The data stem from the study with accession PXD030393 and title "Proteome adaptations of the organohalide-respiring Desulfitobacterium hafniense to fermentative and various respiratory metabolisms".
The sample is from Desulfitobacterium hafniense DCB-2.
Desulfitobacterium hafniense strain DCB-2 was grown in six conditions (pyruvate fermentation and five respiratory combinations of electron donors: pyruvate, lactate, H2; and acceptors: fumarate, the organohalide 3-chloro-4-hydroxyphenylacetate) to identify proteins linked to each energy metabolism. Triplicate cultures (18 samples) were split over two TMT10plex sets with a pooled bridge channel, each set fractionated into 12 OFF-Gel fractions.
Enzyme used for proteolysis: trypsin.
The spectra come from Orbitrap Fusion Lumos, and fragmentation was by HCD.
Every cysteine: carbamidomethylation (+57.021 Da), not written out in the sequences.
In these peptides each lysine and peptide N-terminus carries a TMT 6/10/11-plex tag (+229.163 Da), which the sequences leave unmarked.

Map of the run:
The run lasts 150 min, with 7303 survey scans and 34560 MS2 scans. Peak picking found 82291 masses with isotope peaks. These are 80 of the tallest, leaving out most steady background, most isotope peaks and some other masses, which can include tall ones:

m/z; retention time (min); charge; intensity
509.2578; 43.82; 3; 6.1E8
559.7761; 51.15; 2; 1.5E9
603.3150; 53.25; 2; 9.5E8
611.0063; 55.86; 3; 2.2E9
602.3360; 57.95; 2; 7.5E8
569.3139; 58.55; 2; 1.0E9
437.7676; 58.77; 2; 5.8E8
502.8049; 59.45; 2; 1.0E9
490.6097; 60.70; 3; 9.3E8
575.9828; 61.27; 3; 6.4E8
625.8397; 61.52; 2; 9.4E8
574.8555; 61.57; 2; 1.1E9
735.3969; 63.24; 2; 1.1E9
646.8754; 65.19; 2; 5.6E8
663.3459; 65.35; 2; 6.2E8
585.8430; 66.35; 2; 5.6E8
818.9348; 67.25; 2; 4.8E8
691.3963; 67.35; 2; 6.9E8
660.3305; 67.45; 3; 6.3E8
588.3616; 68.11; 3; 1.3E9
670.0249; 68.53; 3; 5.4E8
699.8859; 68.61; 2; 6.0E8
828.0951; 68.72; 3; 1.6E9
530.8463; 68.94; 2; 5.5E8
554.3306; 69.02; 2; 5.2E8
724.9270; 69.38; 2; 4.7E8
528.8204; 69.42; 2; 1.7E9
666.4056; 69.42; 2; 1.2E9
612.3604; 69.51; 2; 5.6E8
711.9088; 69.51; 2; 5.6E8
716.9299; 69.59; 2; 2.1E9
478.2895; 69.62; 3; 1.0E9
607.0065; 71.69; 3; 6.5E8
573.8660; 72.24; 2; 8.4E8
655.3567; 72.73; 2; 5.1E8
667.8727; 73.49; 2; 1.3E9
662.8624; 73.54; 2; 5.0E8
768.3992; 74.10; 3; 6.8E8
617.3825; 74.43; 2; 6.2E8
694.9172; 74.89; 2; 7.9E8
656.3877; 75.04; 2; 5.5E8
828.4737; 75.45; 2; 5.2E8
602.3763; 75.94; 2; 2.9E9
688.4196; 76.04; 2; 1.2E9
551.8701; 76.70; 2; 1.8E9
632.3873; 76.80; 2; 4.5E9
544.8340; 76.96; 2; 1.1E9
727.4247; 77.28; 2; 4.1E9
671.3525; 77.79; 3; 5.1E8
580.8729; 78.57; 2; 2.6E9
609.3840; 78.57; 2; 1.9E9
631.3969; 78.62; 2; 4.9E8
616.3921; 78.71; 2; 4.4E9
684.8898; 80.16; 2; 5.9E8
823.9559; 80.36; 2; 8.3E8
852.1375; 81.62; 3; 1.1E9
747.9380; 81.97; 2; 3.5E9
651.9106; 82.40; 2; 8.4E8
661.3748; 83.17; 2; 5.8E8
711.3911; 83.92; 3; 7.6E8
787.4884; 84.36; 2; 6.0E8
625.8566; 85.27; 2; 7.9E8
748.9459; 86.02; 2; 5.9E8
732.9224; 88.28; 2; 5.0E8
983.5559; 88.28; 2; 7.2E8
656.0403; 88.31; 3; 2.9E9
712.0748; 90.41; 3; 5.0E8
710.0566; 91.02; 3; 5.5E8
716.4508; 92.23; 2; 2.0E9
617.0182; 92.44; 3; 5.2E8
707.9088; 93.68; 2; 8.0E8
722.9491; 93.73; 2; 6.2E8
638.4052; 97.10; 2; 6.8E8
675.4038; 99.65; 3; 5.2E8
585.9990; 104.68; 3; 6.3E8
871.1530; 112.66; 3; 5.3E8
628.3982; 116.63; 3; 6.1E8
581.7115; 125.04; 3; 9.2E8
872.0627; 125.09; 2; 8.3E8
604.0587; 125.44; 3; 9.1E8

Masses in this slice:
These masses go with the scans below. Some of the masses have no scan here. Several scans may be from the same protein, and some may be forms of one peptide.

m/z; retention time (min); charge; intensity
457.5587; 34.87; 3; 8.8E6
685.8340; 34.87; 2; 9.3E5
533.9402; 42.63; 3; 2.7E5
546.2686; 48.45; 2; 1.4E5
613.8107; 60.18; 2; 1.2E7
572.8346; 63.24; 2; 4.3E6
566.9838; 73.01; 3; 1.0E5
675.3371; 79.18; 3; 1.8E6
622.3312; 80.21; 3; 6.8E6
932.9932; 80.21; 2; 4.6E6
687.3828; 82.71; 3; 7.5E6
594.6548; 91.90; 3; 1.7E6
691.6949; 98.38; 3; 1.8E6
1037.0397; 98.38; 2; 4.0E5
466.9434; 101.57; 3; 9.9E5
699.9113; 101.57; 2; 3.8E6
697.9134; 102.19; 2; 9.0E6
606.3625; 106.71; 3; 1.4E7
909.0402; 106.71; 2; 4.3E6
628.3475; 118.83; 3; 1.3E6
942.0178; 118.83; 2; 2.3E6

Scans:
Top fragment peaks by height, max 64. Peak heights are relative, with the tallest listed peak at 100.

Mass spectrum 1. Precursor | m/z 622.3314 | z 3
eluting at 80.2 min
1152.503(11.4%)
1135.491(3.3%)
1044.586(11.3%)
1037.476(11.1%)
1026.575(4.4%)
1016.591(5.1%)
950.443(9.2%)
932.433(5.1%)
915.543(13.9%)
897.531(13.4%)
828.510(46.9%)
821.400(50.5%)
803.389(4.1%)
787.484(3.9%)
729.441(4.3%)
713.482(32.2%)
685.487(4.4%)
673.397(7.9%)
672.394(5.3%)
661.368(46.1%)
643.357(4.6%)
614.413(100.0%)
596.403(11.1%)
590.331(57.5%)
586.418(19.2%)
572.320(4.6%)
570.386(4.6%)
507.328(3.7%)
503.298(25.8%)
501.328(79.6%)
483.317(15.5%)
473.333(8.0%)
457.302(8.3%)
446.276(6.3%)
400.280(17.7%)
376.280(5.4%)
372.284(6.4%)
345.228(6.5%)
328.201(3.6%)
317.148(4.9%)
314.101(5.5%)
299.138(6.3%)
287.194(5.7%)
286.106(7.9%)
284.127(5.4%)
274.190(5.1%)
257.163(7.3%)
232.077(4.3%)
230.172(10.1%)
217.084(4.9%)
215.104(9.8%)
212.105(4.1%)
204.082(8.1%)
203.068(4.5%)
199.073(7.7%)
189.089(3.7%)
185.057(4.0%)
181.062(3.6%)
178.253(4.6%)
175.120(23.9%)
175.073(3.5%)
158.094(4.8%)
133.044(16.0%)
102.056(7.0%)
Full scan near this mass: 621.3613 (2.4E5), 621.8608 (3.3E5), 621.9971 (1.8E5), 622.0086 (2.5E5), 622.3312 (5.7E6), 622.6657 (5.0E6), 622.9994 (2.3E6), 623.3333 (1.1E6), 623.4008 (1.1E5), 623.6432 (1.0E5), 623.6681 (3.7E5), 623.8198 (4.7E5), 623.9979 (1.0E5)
ID: GLTIVDSECASGTAVR
Probability: 99%
Fragment ions: imm. E = 102.056 | imm. C(cam) = 133.044 | y1-NH3 = 158.094 | int(DS-CO) = 175.073 | y1 = 175.120 | int(DS-H2O) = 185.057 | int(SE-CO) = 189.089 | int(SE-H2O) = 199.073 | int(DS) = 203.068 | int(CA-CO) = 204.082 | int(VD) = 215.104 | int(SE) = 217.084 | whole tag = 230.172 | int(CA) = 232.077 | y2-NH3 = 257.163 | y2 = 274.190 | b1 = 287.194 | int(ASGT) = 317.148 | y3-NH3 = 328.201 | y3 = 345.228 | a2 = 372.284 | b2 = 400.280 | y4 = 446.276 | a3 = 473.333 | b3-H2O = 483.317 | b3 = 501.328 | y5 = 503.298 | y6-H2O = 572.320 | a4 = 586.418 | y6 = 590.331 | b4-H2O = 596.403 | b4 = 614.413 | y7-H2O = 643.357 | y7 = 661.368 | a5 = 685.487 | b5 = 713.482 | y8-H2O = 803.389 | y8 = 821.400 | b6 = 828.510 | b7-H2O = 897.531 | b7 = 915.543 | y9-H2O = 932.433 | y9 = 950.443 | a8 = 1016.591 | b8-H2O = 1026.575 | y10 = 1037.476 | b8 = 1044.586 | y11 = 1152.503

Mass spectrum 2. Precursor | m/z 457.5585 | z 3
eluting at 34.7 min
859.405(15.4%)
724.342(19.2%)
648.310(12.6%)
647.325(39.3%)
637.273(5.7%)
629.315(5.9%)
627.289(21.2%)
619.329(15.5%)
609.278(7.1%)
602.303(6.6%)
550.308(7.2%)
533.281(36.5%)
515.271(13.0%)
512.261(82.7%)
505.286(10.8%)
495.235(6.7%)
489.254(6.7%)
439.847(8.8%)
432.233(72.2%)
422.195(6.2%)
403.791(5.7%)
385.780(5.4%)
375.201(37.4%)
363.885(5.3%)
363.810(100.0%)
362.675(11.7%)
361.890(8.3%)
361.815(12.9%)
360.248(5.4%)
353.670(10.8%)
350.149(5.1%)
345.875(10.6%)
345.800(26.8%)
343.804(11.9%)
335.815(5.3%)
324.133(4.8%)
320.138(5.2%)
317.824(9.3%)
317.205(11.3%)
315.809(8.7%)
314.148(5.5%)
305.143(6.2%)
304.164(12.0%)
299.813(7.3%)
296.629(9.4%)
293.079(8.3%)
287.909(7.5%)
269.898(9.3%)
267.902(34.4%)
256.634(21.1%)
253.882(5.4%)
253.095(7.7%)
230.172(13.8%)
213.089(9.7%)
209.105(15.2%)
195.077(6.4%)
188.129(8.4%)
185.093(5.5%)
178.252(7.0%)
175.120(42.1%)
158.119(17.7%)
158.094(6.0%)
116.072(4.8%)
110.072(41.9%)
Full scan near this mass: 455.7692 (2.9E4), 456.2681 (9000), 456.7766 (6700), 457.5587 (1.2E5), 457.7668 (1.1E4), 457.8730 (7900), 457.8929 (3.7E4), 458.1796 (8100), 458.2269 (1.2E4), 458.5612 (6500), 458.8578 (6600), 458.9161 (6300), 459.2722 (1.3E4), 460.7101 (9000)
ID: SDTNPDHAER
Probability: 99%
Fragment ions: imm. H = 110.072 | y1-NH3 = 158.094 | y1 = 175.120 | int(PD-CO) = 185.093 | int(HA) = 209.105 | int(PD) = 213.089 | whole tag = 230.172 | int(DH) = 253.095 | y4(2+) = 256.634 | y2 = 304.164 | y5-H2O(2+) = 305.143 | y5(2+) = 314.148 | b1 = 317.205 | int(DHA) = 324.133 | int(PDH) = 350.149 | y6-H2O(2+) = 353.670 | y6(2+) = 362.675 | y3 = 375.201 | b2 = 432.233 | y4-NH3 = 495.235 | a3 = 505.286 | y4 = 512.261 | b3-H2O = 515.271 | b3 = 533.281 | y5-H2O = 609.278 | a4 = 619.329 | y5 = 627.289 | b4-H2O = 629.315 | b4 = 647.325 | y6 = 724.342 | b6 = 859.405

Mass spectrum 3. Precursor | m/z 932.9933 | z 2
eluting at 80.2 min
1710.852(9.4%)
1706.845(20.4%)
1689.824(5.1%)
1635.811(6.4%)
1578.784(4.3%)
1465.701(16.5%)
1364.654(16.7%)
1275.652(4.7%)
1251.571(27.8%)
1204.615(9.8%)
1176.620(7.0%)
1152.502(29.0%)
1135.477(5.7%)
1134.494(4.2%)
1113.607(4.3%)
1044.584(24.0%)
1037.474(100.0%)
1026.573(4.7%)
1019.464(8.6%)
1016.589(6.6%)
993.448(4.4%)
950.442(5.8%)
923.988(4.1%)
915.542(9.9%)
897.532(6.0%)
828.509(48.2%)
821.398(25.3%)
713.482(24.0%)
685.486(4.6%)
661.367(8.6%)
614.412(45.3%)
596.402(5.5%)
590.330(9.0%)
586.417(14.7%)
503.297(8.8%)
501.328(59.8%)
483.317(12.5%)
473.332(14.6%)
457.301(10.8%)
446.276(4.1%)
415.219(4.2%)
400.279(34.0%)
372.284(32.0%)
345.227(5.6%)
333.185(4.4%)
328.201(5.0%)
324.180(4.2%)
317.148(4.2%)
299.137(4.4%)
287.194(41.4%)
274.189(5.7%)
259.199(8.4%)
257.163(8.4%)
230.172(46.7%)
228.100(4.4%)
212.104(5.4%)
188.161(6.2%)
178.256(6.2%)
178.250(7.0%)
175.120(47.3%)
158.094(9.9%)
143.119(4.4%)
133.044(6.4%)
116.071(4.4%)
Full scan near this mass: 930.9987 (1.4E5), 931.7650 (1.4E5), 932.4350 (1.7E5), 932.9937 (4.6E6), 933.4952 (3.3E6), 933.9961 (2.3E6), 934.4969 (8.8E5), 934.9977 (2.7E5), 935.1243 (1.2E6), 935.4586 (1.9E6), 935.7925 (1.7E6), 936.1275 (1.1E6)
The same neutral mass as scan 1, in a different charge state and at about the same time. Recurring here: that scan's y4, y5, y6, y7, y8, y9, y10 and y11.
ID: GLTIVDSECASGTAVR
Probability: 99%
Fragment ions: imm. C(cam) = 133.044 | y1-NH3 = 158.094 | y1 = 175.120 | whole tag = 230.172 | y2-NH3 = 257.163 | a1 = 259.199 | y2 = 274.189 | b1 = 287.194 | int(ASGT) = 317.148 | y3-NH3 = 328.201 | y3 = 345.227 | a2 = 372.284 | b2 = 400.279 | int(IVDS) = 415.219 | y4 = 446.276 | a3 = 473.332 | b3-H2O = 483.317 | b3 = 501.328 | y5 = 503.297 | a4 = 586.417 | y6 = 590.330 | b4-H2O = 596.402 | b4 = 614.412 | y7 = 661.367 | a5 = 685.486 | b5 = 713.482 | y8 = 821.398 | b6 = 828.509 | b7-H2O = 897.532 | b7 = 915.542 | precursor-H2O(2+) = 923.988 | y9 = 950.442 | a8 = 1016.589 | y10-H2O = 1019.464 | b8-H2O = 1026.573 | y10 = 1037.474 | b8 = 1044.584 | y11-H2O = 1134.494 | y11-NH3 = 1135.477 | y11 = 1152.502 | a9 = 1176.620 | b9 = 1204.615 | y12 = 1251.571 | b10 = 1275.652 | y13 = 1364.654 | y14 = 1465.701 | y15 = 1578.784

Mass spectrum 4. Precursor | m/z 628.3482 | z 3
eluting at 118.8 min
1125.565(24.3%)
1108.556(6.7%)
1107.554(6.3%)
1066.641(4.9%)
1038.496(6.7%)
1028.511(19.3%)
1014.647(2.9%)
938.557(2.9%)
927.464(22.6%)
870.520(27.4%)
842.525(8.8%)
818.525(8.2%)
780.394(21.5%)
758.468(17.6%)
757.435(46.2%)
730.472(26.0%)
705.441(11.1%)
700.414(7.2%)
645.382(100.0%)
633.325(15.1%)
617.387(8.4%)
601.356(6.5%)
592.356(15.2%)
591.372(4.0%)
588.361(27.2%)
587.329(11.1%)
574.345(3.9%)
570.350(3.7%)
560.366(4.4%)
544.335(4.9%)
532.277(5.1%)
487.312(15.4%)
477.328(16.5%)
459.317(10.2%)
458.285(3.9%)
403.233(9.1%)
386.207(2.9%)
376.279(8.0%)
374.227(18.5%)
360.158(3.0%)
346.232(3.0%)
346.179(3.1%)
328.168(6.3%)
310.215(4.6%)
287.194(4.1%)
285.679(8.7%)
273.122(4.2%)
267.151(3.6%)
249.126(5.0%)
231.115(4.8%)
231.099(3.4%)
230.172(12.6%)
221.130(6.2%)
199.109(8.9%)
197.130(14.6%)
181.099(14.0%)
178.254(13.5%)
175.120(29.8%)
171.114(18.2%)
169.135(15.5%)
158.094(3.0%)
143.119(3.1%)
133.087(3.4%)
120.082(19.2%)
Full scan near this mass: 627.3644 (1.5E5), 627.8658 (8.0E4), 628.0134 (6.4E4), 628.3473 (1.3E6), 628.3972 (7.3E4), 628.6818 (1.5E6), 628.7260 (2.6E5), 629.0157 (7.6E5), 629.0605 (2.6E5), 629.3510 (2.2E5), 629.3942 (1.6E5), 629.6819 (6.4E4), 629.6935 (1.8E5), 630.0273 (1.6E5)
ID: GSLTGIPTFFTELDR
Probability: 99%
Fragment ions: imm. F = 120.082 | int(GI-CO) = 143.119 | y1-NH3 = 158.094 | int(GI) = 171.114 | y1 = 175.120 | int(PT-H2O) = 181.099 | int(PT) = 199.109 | int(TF-CO) = 221.130 | whole tag = 230.172 | int(TE) = 231.099 | int(TF-H2O) = 231.115 | int(TF) = 249.126 | y2-NH3 = 273.122 | b1 = 287.194 | int(PTF-H2O) = 328.168 | int(PTF) = 346.179 | a2 = 346.232 | b2 = 374.227 | y3-NH3 = 386.207 | y3 = 403.233 | a3 = 459.317 | b3 = 487.312 | y4 = 532.277 | a4 = 560.366 | b4-H2O = 570.350 | b4 = 588.361 | a5 = 617.387 | y5 = 633.325 | b5 = 645.382 | a6 = 730.472 | b6 = 758.468 | y6 = 780.394 | y7 = 927.464 | b8-H2O = 938.557 | y8 = 1028.511 | y9-H2O = 1107.554 | y9-H2O isotope = 1108.556 | y9 = 1125.565

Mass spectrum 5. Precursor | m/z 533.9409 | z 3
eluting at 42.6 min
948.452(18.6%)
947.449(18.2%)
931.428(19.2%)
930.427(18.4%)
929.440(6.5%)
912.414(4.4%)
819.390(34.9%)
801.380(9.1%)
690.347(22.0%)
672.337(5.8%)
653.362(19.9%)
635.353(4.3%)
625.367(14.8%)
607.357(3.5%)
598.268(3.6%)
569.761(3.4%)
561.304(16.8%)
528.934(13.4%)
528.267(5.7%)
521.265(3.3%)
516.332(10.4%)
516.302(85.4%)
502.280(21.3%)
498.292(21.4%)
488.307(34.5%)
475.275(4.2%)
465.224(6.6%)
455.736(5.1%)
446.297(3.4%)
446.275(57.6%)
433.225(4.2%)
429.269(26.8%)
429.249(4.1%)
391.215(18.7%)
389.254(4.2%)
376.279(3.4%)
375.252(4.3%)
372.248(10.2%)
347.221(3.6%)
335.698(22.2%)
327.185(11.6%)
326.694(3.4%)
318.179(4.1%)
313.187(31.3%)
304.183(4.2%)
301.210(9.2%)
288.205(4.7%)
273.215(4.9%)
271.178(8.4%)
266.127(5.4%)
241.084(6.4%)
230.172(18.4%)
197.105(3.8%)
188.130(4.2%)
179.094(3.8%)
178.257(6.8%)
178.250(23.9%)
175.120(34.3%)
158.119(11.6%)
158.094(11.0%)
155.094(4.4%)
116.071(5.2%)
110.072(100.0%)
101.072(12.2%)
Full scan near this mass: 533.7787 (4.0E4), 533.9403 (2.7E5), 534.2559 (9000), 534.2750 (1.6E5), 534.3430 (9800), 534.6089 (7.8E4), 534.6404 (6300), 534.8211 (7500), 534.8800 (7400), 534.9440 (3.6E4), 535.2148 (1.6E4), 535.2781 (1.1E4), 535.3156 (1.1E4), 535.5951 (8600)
ID: AAGSHQEEN(+0.98)GTLR
Probability: 99%
Fragment ions: imm. Q = 101.072 | imm. H = 110.072 | y1-NH3 = 158.094 | y1 = 175.120 | whole tag = 230.172 | int(HQ) = 266.127 | y2-NH3 = 271.178 | a1 = 273.215 | y2 = 288.205 | b1 = 301.210 | b5-H2O(2+) = 318.179 | b5(2+) = 327.185 | b2 = 372.248 | y3 = 389.254 | b6(2+) = 391.215 | y4-NH3 = 429.249 | b3 = 429.269 | y4 = 446.275 | b7(2+) = 455.736 | y8-H2O(2+) = 465.224 | a4 = 488.307 | b4-H2O = 498.292 | b4 = 516.302 | precursor-NH3(3+) = 528.267 | y5 = 561.304 | a5 = 625.367 | b5-H2O = 635.353 | b5 = 653.362 | y6-H2O = 672.337 | y6 = 690.347 | y7-H2O = 801.380 | y7 = 819.390 | y8-H2O = 929.440 | y8-NH3 = 930.427 | y8-NH3 isotope = 931.428 | y8 = 947.449 | y8 isotope = 948.452

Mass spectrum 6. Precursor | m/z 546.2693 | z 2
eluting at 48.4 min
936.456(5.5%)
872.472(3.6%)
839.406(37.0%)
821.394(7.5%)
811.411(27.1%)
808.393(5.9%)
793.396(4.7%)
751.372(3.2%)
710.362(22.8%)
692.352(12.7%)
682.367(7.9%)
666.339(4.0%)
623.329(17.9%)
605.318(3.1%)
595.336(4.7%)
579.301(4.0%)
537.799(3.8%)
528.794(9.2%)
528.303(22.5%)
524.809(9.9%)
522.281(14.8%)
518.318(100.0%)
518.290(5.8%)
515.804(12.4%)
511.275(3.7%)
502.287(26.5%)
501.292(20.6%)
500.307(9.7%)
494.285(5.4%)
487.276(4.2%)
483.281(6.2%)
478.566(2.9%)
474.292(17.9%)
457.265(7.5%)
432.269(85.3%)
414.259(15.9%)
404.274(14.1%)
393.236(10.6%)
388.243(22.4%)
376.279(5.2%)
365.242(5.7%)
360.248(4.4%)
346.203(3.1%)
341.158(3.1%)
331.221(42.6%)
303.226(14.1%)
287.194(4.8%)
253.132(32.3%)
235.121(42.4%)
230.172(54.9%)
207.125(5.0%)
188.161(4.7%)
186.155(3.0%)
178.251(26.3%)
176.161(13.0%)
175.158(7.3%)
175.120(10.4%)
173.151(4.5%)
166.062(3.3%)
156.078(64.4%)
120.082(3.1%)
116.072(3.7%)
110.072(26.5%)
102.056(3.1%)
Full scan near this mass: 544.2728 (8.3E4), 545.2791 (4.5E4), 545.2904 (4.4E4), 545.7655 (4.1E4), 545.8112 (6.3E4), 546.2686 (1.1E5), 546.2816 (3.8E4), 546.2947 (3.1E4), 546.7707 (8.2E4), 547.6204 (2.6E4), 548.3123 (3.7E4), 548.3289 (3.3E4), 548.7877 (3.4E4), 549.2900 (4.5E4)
ID: YETSEPH
Probability: 99%
Fragment ions: imm. E = 102.056 | imm. H = 110.072 | y1 = 156.078 | whole tag = 230.172 | y2-H2O = 235.121 | y2 = 253.132 | a1 = 365.242 | b1 = 393.236 | a2 = 494.285 | b2 = 522.281 | a3 = 595.336 | b3-H2O = 605.318 | b3 = 623.329 | a4 = 682.367 | b4-H2O = 692.352 | b4 = 710.362 | a5 = 811.411 | b5-H2O = 821.394 | b5 = 839.406 | b6 = 936.456

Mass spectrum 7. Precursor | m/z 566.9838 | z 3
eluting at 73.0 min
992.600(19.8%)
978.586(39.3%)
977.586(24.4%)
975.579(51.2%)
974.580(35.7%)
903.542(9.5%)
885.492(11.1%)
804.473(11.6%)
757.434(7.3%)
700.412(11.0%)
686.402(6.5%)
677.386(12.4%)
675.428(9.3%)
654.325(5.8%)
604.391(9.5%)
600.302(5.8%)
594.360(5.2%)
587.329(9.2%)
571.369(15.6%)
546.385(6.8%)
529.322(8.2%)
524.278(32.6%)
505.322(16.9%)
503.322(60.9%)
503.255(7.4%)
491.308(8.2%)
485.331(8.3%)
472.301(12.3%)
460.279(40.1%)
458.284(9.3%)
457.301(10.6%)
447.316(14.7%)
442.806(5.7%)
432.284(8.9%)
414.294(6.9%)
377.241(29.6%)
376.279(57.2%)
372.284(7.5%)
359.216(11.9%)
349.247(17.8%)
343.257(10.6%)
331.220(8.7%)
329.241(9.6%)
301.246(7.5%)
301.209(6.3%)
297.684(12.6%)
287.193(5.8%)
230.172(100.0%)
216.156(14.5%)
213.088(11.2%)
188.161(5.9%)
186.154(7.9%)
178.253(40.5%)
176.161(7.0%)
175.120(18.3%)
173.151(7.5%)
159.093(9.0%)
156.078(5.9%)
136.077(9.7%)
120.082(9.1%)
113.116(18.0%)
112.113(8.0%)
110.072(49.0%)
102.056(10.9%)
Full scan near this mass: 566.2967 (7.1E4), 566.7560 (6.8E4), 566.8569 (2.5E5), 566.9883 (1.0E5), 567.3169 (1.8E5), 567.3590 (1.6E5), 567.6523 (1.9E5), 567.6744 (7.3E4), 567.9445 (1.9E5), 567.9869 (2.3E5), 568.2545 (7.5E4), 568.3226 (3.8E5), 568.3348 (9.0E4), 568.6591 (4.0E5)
ID: ELVEQGHWDK
Probability: 99%
Fragment ions: imm. E = 102.056 | imm. H = 110.072 | imm. W = 159.093 | whole tag = 230.172 | a1 = 331.220 | b1 = 359.216 | y1 = 376.279 | b2 = 472.301 | y2 = 491.308 | b3 = 571.369 | y3 = 677.386 | b4 = 700.412 | b6 = 885.492

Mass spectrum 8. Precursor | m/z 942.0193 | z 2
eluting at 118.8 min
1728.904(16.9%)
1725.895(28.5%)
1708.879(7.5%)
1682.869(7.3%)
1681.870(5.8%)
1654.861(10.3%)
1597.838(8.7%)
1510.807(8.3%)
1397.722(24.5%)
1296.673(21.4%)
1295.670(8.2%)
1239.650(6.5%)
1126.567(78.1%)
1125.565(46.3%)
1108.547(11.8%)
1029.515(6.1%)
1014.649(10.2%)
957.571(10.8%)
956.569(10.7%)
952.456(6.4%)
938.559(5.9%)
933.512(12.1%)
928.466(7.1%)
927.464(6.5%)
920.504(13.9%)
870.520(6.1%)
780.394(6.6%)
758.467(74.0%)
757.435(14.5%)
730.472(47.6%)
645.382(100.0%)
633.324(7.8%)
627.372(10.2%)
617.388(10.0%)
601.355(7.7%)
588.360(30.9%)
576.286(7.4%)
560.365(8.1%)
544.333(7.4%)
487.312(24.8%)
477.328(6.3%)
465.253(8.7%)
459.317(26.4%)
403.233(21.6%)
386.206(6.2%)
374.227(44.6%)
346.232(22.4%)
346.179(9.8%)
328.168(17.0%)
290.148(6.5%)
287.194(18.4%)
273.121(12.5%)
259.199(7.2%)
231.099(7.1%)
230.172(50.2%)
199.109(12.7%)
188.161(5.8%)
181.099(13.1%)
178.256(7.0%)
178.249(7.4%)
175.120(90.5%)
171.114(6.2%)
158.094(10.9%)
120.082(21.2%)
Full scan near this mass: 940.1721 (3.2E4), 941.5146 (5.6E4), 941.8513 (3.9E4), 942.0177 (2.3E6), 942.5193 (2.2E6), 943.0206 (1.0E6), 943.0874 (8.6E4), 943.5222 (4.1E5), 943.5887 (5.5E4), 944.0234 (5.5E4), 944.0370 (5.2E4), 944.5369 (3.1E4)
Same neutral mass as scan 4, at another charge and at about the same time. Recurring here: that scan's b5, b6, y1, y3, y5, y6, y7 and y9.
ID: GSLTGIPTFFTELDR
Probability: 99%
Fragment ions: imm. F = 120.082 | y1-NH3 = 158.094 | int(GI) = 171.114 | y1 = 175.120 | int(PT-H2O) = 181.099 | int(PT) = 199.109 | whole tag = 230.172 | int(TE) = 231.099 | a1 = 259.199 | y2-NH3 = 273.121 | b1 = 287.194 | y2 = 290.148 | int(PTF-H2O) = 328.168 | int(PTF) = 346.179 | a2 = 346.232 | b2 = 374.227 | y3-NH3 = 386.206 | y3 = 403.233 | a3 = 459.317 | b3 = 487.312 | a4 = 560.365 | b4 = 588.360 | a5 = 617.388 | b5-H2O = 627.372 | y5 = 633.324 | b5 = 645.382 | a6 = 730.472 | b6 = 758.467 | y6 = 780.394 | y7 = 927.464 | y7 isotope = 928.466 | precursor-NH3(2+) = 933.512 | b8-H2O = 938.559 | b8 = 956.569 | b8 isotope = 957.571 | y9-NH3 = 1108.547 | y9 = 1125.565 | y11 = 1295.670

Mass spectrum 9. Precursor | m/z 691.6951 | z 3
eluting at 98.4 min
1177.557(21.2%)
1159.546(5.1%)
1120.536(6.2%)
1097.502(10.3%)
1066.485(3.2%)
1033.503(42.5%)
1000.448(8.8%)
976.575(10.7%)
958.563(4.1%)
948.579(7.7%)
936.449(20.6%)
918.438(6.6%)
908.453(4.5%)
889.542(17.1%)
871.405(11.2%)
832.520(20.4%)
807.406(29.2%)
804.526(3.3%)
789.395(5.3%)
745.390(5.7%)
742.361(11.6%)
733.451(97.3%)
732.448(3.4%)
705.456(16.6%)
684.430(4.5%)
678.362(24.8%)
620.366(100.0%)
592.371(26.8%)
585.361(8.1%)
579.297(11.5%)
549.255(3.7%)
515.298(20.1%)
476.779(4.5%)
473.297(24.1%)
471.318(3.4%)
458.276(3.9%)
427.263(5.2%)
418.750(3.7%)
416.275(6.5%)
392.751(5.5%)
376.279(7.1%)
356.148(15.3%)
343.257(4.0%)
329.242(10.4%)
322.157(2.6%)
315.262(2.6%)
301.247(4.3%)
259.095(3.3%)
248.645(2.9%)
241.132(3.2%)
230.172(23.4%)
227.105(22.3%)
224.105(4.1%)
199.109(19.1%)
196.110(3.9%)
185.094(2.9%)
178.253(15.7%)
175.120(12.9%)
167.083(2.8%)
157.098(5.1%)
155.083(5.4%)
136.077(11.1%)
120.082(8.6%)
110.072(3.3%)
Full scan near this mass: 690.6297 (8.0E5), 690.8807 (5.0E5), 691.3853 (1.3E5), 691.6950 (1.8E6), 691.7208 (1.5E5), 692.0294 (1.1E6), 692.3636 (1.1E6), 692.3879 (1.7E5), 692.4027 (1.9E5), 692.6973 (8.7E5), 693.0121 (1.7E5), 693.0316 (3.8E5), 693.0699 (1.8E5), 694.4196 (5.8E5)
ID: VSGFLVGSPEEYGSIM(+15.99)R
Probability: 99%
Fragment ions: imm. F = 120.082 | imm. Y = 136.077 | int(VG) = 157.098 | int(SP-H2O) = 167.083 | y1 = 175.120 | int(SP) = 185.094 | int(PE-CO) = 199.109 | int(PE) = 227.105 | whole tag = 230.172 | int(EE) = 259.095 | a1 = 301.247 | y2 = 322.157 | b1 = 329.242 | int(PEE) = 356.148 | b2 = 416.275 | y4-CH4SO = 458.276 | b3 = 473.297 | y5-CH4SO = 515.298 | y9(2+) = 549.255 | y5 = 579.297 | a4 = 592.371 | b4 = 620.366 | y6-CH4SO = 678.362 | a5 = 705.456 | b5 = 733.451 | y6 = 742.361 | a6 = 804.526 | y7-CH4SO = 807.406 | b6 = 832.520 | y7 = 871.405 | b7 = 889.542 | y8-CH4SO = 936.449 | a8 = 948.579 | b8-H2O = 958.563 | b8 = 976.575 | y8 = 1000.448 | y9-CH4SO = 1033.503 | y9 = 1097.502 | y10-CH4SO = 1120.536 | y11-CH4SO = 1177.557

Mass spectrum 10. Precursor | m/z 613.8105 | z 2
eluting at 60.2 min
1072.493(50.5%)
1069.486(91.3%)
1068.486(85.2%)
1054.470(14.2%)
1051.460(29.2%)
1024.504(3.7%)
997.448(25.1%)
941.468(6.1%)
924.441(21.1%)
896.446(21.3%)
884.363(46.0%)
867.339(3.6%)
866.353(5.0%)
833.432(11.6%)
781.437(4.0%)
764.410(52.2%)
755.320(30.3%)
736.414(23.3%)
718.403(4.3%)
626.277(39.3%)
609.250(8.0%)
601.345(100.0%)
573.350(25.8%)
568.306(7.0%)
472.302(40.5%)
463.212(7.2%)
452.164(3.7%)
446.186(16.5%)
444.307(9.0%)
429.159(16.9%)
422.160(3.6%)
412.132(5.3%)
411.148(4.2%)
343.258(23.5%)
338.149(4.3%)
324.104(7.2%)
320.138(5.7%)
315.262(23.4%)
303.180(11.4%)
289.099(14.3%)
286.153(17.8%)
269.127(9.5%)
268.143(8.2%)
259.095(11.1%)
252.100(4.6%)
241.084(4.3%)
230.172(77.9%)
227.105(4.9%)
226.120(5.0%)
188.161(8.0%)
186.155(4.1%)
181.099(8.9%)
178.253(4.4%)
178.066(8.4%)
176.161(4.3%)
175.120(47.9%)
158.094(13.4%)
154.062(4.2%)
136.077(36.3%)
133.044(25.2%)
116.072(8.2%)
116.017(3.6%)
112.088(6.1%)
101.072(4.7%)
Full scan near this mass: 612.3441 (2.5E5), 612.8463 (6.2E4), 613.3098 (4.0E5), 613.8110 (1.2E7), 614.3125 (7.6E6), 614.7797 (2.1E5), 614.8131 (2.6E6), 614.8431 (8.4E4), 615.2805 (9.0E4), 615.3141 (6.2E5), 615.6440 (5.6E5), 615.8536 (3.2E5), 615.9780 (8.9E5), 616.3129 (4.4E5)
ID: IEEYCQR
Probability: 99%
Fragment ions: imm. Q = 101.072 | imm. R-NH3 = 112.088 | imm. C(cam) = 133.044 | imm. Y = 136.077 | y1-NH3 = 158.094 | y1 = 175.120 | whole tag = 230.172 | int(EE-H2O) = 241.084 | int(EE) = 259.095 | y2-NH3 = 286.153 | int(CQ) = 289.099 | y2 = 303.180 | a1 = 315.262 | int(YC) = 324.104 | b1 = 343.258 | int(EEY) = 422.160 | a2 = 444.307 | y3-NH3 = 446.186 | int(YCQ) = 452.164 | y3 = 463.212 | b2 = 472.302 | a3 = 573.350 | b3 = 601.345 | y4-NH3 = 609.250 | y4 = 626.277 | a4 = 736.414 | y5 = 755.320 | b4 = 764.410 | y6-H2O = 866.353 | y6-NH3 = 867.339 | y6 = 884.363 | a5 = 896.446 | b5 = 924.441

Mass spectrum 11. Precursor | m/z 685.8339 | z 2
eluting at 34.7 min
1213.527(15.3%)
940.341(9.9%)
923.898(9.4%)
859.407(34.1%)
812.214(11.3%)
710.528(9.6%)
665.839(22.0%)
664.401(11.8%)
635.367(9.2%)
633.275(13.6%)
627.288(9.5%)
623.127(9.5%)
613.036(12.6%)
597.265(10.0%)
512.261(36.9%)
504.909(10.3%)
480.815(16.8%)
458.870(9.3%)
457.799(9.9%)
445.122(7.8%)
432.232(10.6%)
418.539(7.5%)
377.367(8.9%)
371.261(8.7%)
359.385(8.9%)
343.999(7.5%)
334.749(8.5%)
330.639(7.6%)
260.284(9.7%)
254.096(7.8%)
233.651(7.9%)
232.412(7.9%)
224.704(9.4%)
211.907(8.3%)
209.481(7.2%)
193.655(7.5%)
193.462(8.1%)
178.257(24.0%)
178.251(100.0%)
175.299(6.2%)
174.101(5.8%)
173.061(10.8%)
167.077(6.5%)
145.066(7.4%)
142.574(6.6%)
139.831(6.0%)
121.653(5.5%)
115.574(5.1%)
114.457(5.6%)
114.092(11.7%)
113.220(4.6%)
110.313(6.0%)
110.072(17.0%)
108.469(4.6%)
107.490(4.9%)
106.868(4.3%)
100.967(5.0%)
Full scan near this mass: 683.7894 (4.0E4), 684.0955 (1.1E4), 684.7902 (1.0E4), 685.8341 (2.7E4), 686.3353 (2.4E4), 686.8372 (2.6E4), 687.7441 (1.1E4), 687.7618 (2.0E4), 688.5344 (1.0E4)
Same neutral mass as scan 2, at another charge and at about the same time. Shared peaks include scan 2's b2, b6, y4 and y5.
ID: SDTNPDHAER
Probability: 90%
Fragment ions: imm. H = 110.072 | b2 = 432.232 | y4 = 512.261 | y5 = 627.288 | b6 = 859.407

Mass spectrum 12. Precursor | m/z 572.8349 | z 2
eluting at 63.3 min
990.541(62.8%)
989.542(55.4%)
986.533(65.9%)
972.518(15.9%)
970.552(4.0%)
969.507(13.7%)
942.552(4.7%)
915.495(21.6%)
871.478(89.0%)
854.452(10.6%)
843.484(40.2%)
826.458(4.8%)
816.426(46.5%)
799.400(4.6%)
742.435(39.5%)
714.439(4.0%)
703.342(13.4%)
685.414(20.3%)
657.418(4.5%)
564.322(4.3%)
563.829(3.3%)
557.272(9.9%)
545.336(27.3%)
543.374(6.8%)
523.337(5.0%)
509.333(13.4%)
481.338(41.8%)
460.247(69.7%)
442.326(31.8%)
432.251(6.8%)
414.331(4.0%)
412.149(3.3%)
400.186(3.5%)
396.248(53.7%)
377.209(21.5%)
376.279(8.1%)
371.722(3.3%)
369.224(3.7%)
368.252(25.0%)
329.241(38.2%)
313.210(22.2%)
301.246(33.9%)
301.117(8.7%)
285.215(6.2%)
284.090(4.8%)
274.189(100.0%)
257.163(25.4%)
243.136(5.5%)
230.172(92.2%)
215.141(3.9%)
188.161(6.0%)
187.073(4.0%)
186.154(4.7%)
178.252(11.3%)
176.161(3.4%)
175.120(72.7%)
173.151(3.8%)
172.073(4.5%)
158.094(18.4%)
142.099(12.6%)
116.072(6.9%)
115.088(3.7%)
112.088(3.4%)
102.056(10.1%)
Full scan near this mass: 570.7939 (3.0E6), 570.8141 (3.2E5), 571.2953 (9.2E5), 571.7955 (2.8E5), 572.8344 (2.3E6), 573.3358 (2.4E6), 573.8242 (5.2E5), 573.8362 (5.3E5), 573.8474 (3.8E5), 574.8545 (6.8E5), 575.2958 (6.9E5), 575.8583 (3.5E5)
ID: VLENGEVR
Probability: 99%
Fragment ions: imm. E = 102.056 | imm. R-NH3 = 112.088 | y1-NH3 = 158.094 | int(NG) = 172.073 | y1 = 175.120 | int(GE) = 187.073 | int(LE-CO) = 215.141 | whole tag = 230.172 | int(LE) = 243.136 | y2-NH3 = 257.163 | y2 = 274.189 | int(ENG) = 301.117 | a1 = 301.246 | b1 = 329.241 | int(NGEV) = 400.186 | a2 = 414.331 | b2 = 442.326 | a3 = 543.374 | y5-NH3 = 557.272 | precursor-H2O(2+) = 563.829 | precursor-NH3(2+) = 564.322 | a4 = 657.418 | b4 = 685.414 | y6 = 703.342 | a5 = 714.439 | b5 = 742.435 | y7-NH3 = 799.400 | y7 = 816.426 | a6 = 843.484 | b6-NH3 = 854.452 | b6 = 871.478 | a7 = 942.552 | b7 = 970.552

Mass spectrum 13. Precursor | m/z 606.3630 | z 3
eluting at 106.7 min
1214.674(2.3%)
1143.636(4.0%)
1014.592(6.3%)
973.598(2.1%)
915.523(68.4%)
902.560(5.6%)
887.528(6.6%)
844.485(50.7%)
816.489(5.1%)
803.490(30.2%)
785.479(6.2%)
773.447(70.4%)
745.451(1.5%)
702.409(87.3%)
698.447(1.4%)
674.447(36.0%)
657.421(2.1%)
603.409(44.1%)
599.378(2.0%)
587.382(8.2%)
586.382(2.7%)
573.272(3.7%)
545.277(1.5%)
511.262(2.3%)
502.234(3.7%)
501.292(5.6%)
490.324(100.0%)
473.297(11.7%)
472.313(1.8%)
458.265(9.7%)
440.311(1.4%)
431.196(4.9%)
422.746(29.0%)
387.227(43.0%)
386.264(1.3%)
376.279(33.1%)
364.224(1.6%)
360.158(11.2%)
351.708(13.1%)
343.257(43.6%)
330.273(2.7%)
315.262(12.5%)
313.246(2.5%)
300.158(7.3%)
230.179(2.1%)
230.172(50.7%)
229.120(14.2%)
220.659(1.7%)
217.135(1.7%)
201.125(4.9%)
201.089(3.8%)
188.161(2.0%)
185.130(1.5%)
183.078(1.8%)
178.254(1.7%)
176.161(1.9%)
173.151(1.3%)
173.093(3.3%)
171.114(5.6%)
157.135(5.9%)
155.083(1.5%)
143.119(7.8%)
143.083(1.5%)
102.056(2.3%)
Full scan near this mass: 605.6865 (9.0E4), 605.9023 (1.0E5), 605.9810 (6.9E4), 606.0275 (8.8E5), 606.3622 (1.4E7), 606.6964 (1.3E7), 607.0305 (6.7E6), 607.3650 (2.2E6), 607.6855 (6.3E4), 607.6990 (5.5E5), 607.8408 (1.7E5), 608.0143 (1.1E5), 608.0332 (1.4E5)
ID: IPFDAAAVEAINK
Probability: 99%
Fragment ions: imm. E = 102.056 | int(AA) = 143.083 | int(AV-CO) = 143.119 | int(AI-CO) = 157.135 | int(AV) = 171.114 | int(EA-CO) = 173.093 | int(EA-H2O) = 183.078 | int(AI) = 185.130 | int(EA) = 201.089 | int(VE-CO) = 201.125 | int(VE) = 229.120 | whole tag = 230.172 | int(AVE) = 300.158 | a1 = 315.262 | b1 = 343.257 | int(PFD) = 360.158 | y1 = 376.279 | int(PFDA) = 431.196 | b2 = 440.311 | y2-H2O = 472.313 | y2-NH3 = 473.297 | y2 = 490.324 | int(PFDAA) = 502.234 | int(PFDAAA) = 573.272 | y3-NH3 = 586.382 | b3 = 587.382 | y3 = 603.409 | y4-NH3 = 657.421 | y4 = 674.447 | b4 = 702.409 | a5 = 745.451 | b5 = 773.447 | y5-H2O = 785.479 | y5 = 803.490 | a6 = 816.489 | b6 = 844.485 | a7 = 887.528 | y6 = 902.560 | b7 = 915.523 | y7 = 973.598 | b8 = 1014.592 | b9 = 1143.636 | b10 = 1214.674

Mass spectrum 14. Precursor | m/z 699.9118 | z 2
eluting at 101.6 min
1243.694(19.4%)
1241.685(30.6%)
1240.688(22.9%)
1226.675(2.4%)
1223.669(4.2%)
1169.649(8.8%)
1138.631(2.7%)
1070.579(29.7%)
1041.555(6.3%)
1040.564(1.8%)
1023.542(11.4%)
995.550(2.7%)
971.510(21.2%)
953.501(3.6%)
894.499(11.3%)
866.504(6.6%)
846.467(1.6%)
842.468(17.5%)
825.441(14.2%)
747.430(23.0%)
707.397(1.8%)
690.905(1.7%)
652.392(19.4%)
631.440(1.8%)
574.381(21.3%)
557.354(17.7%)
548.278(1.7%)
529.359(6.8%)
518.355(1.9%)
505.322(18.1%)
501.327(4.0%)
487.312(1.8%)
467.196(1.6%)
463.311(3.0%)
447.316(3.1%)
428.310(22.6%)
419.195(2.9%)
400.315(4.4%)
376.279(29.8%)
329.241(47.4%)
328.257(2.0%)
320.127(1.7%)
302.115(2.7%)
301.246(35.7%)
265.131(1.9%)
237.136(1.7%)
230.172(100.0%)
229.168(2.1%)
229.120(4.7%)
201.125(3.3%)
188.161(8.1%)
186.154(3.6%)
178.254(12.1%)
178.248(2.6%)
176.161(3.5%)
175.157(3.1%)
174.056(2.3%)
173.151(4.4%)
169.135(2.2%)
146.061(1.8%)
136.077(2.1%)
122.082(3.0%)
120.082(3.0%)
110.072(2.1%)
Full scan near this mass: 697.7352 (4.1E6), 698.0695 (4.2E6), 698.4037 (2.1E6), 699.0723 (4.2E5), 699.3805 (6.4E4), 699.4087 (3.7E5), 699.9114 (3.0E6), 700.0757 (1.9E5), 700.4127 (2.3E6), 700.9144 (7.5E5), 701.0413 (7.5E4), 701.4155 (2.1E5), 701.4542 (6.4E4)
ID: VVEW(+3.99)FEK
Probability: 90%
Fragment ions: imm. F = 120.082 | int(VE-CO) = 201.125 | int(VE) = 229.120 | whole tag = 230.172 | a1 = 301.246 | int(EW(+3.99)-H2O) = 302.115 | int(EW(+3.99)) = 320.127 | b1 = 329.241 | y1 = 376.279 | a2 = 400.315 | int(VEW(+3.99)) = 419.195 | b2 = 428.310 | int(EW(+3.99)F) = 467.196 | y2-H2O = 487.312 | y2 = 505.322 | a3 = 529.359 | b3 = 557.354 | y3 = 652.392 | precursor-H2O(2+) = 690.905 | b4 = 747.430 | y4-NH3 = 825.441 | y4 = 842.468 | a5 = 866.504 | b5 = 894.499 | y5-H2O = 953.501 | y5 = 971.510 | a6 = 995.550 | b6 = 1023.542 | y6 = 1070.579

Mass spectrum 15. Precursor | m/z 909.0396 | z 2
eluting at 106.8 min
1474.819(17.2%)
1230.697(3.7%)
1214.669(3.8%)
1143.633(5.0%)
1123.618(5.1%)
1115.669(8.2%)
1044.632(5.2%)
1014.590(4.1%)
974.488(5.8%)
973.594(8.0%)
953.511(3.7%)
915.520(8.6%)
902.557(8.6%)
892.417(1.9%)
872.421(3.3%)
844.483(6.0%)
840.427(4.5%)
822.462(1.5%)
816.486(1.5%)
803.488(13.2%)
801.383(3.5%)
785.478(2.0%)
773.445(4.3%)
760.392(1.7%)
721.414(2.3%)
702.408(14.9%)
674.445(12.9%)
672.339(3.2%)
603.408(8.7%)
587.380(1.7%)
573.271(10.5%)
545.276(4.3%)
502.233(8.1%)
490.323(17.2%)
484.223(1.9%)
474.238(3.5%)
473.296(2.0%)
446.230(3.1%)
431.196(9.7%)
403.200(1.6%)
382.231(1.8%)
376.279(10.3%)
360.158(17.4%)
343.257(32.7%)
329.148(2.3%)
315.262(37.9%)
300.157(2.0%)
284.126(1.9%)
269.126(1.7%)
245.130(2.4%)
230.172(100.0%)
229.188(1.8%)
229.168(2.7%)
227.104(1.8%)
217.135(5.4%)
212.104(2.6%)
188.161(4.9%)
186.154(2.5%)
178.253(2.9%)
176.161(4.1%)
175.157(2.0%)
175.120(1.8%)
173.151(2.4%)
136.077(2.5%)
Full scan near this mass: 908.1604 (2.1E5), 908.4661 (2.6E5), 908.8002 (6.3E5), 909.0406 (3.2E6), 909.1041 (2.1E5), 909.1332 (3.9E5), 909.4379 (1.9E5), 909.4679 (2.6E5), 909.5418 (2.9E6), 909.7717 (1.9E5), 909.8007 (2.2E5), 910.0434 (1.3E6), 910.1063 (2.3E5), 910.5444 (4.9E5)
Same neutral mass as scan 13, in a different charge state and at about the same time. Recurring here: that scan's b10, y1, y2, y3, y4, y5, y6 and y7.
ID: IPFDAAAVEAINK
Probability: 99%
Fragment ions: int(PF-CO) = 217.135 | whole tag = 230.172 | int(PF) = 245.130 | int(AVE) = 300.157 | a1 = 315.262 | int(DAAA) = 329.148 | b1 = 343.257 | int(PFD) = 360.158 | y1 = 376.279 | int(PFDA) = 431.196 | y2-NH3 = 473.296 | y2 = 490.323 | int(PFDAA) = 502.233 | int(PFDAAA) = 573.271 | b3 = 587.380 | y3 = 603.408 | y4 = 674.445 | b4 = 702.408 | b5 = 773.445 | y5-H2O = 785.478 | y5 = 803.488 | a6 = 816.486 | b6 = 844.483 | y6 = 902.557 | b7 = 915.520 | y7 = 973.594 | b8 = 1014.590 | y8 = 1044.632 | y9 = 1115.669 | b9 = 1143.633 | b10 = 1214.669 | y10 = 1230.697 | y12 = 1474.819

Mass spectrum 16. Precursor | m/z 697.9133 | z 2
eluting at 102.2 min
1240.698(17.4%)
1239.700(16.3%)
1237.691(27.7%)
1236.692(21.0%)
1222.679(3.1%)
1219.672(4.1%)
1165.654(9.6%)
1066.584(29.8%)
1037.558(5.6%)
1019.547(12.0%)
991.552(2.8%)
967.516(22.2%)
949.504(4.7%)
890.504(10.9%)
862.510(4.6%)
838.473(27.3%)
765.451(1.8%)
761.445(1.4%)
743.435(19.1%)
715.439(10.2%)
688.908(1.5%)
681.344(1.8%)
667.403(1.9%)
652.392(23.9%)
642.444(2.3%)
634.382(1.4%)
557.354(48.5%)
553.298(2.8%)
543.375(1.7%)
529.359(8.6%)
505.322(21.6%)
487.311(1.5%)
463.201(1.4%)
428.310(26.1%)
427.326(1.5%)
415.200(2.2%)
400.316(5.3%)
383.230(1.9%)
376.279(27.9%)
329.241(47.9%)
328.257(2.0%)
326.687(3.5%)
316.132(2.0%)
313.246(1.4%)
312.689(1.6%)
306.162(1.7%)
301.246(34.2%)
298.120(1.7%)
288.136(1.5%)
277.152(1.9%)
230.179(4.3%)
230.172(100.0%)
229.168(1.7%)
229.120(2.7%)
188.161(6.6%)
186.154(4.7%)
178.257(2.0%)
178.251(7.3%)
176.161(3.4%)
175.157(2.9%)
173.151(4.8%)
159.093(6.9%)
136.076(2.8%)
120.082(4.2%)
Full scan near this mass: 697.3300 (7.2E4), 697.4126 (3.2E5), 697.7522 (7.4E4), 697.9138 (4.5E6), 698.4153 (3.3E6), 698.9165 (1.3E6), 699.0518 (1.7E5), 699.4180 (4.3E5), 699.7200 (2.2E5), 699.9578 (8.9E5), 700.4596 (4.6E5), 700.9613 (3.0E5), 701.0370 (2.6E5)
Relative to scan 14, this peptide measures about 4.00 Da lighter. The peaks in common include scan 14's b1, b2, b3, y1, y2 and y3. Moved by the same mass: scan 14's b4 to 743.435, b5 to 890.504, b6 to 1019.547, y4 to 838.473, y5 to 967.516.
ID: VVEWFEK
Probability: 99%
Fragment ions: imm. F = 120.082 | imm. W = 159.093 | int(VE) = 229.120 | whole tag = 230.172 | int(EW-CO) = 288.136 | int(EW-H2O) = 298.120 | a1 = 301.246 | int(EW) = 316.132 | b1 = 329.241 | y1 = 376.279 | a2 = 400.316 | int(VEW) = 415.200 | b2 = 428.310 | int(EWF) = 463.201 | y2-H2O = 487.311 | y2 = 505.322 | a3 = 529.359 | b3 = 557.354 | y3-H2O = 634.382 | y3 = 652.392 | precursor-H2O(2+) = 688.908 | a4 = 715.439 | b4 = 743.435 | y4 = 838.473 | a5 = 862.510 | b5 = 890.504 | y5-H2O = 949.504 | y5 = 967.516 | a6 = 991.552 | b6 = 1019.547 | y6 = 1066.584

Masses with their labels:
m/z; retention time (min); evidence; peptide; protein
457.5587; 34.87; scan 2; SDTNPDHAER; Cobyrinic acid ac-diamide synthase (B8FRA9)
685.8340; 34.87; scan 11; SDTNPDHAER; Cobyrinic acid ac-diamide synthase (B8FRA9)
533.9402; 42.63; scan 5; AAGSHQEEN(+0.98)GTLR; PAS modulated sigma54 specific transcriptional regulator, Fis family (B8FV24)
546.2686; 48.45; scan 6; YETSEPH; HAD superfamily (Subfamily IIIA) phosphatase, TIGR01668 (B8FQ95)
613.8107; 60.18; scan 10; IEEYCQR; Cobyrinic acid ac-diamide synthase (B8FRA9)
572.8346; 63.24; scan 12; VLENGEVR; PAS modulated sigma54 specific transcriptional regulator, Fis family (B8FV24)
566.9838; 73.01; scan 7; ELVEQGHWDK; PAS modulated sigma54 specific transcriptional regulator, Fis family (B8FV24)
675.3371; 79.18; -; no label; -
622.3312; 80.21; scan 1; GLTIVDSECASGTAVR; Cobyrinic acid ac-diamide synthase (B8FRA9)
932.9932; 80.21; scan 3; GLTIVDSECASGTAVR; Cobyrinic acid ac-diamide synthase (B8FRA9)
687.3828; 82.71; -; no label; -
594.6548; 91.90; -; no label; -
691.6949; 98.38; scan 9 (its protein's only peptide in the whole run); VSGFLVGSPEEYGSIM(+15.99)R; Glycosyl transferase group 1 (B8FTU2) (rests on one peptide)
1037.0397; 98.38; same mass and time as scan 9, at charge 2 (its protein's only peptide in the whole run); VSGFLVGSPEEYGSIM(+15.99)R; Glycosyl transferase group 1 (B8FTU2) (rests on one peptide)
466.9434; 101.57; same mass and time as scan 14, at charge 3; VVEW(+3.99)FEK; HAD superfamily (Subfamily IIIA) phosphatase, TIGR01668 (B8FQ95)
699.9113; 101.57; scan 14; VVEW(+3.99)FEK; HAD superfamily (Subfamily IIIA) phosphatase, TIGR01668 (B8FQ95)
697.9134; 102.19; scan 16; VVEWFEK; HAD superfamily (Subfamily IIIA) phosphatase, TIGR01668 (B8FQ95)
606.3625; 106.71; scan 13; IPFDAAAVEAINK; Cobyrinic acid ac-diamide synthase (B8FRA9)
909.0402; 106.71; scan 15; IPFDAAAVEAINK; Cobyrinic acid ac-diamide synthase (B8FRA9)
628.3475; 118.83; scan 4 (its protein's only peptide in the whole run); GSLTGIPTFFTELDR; Replicative DNA helicase (B8G0I7) (rests on one peptide)
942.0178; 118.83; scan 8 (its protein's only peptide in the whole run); GSLTGIPTFFTELDR; Replicative DNA helicase (B8G0I7) (rests on one peptide)

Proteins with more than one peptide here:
- Scans 1, 2, 3, 10, 11, 13 and 15: 4 peptides of Cobyrinic acid ac-diamide synthase (Dhaf_1984, B8FRA9). These scans cover residues 222-238 and 247-275 of its 287 residues.
- Scans 5, 7 and 12: 3 peptides of PAS modulated sigma54 specific transcriptional regulator, Fis family (Dhaf_0604, B8FV24). These scans cover residues 59-68, 270-277 and 405-417 of its 476 residues.
- Scans 6, 14 and 16: 2 peptides of HAD superfamily (Subfamily IIIA) phosphatase, TIGR01668 (Dhaf_3538, B8FQ95). These scans cover residues 50-56 and 165-171 of its 176 residues.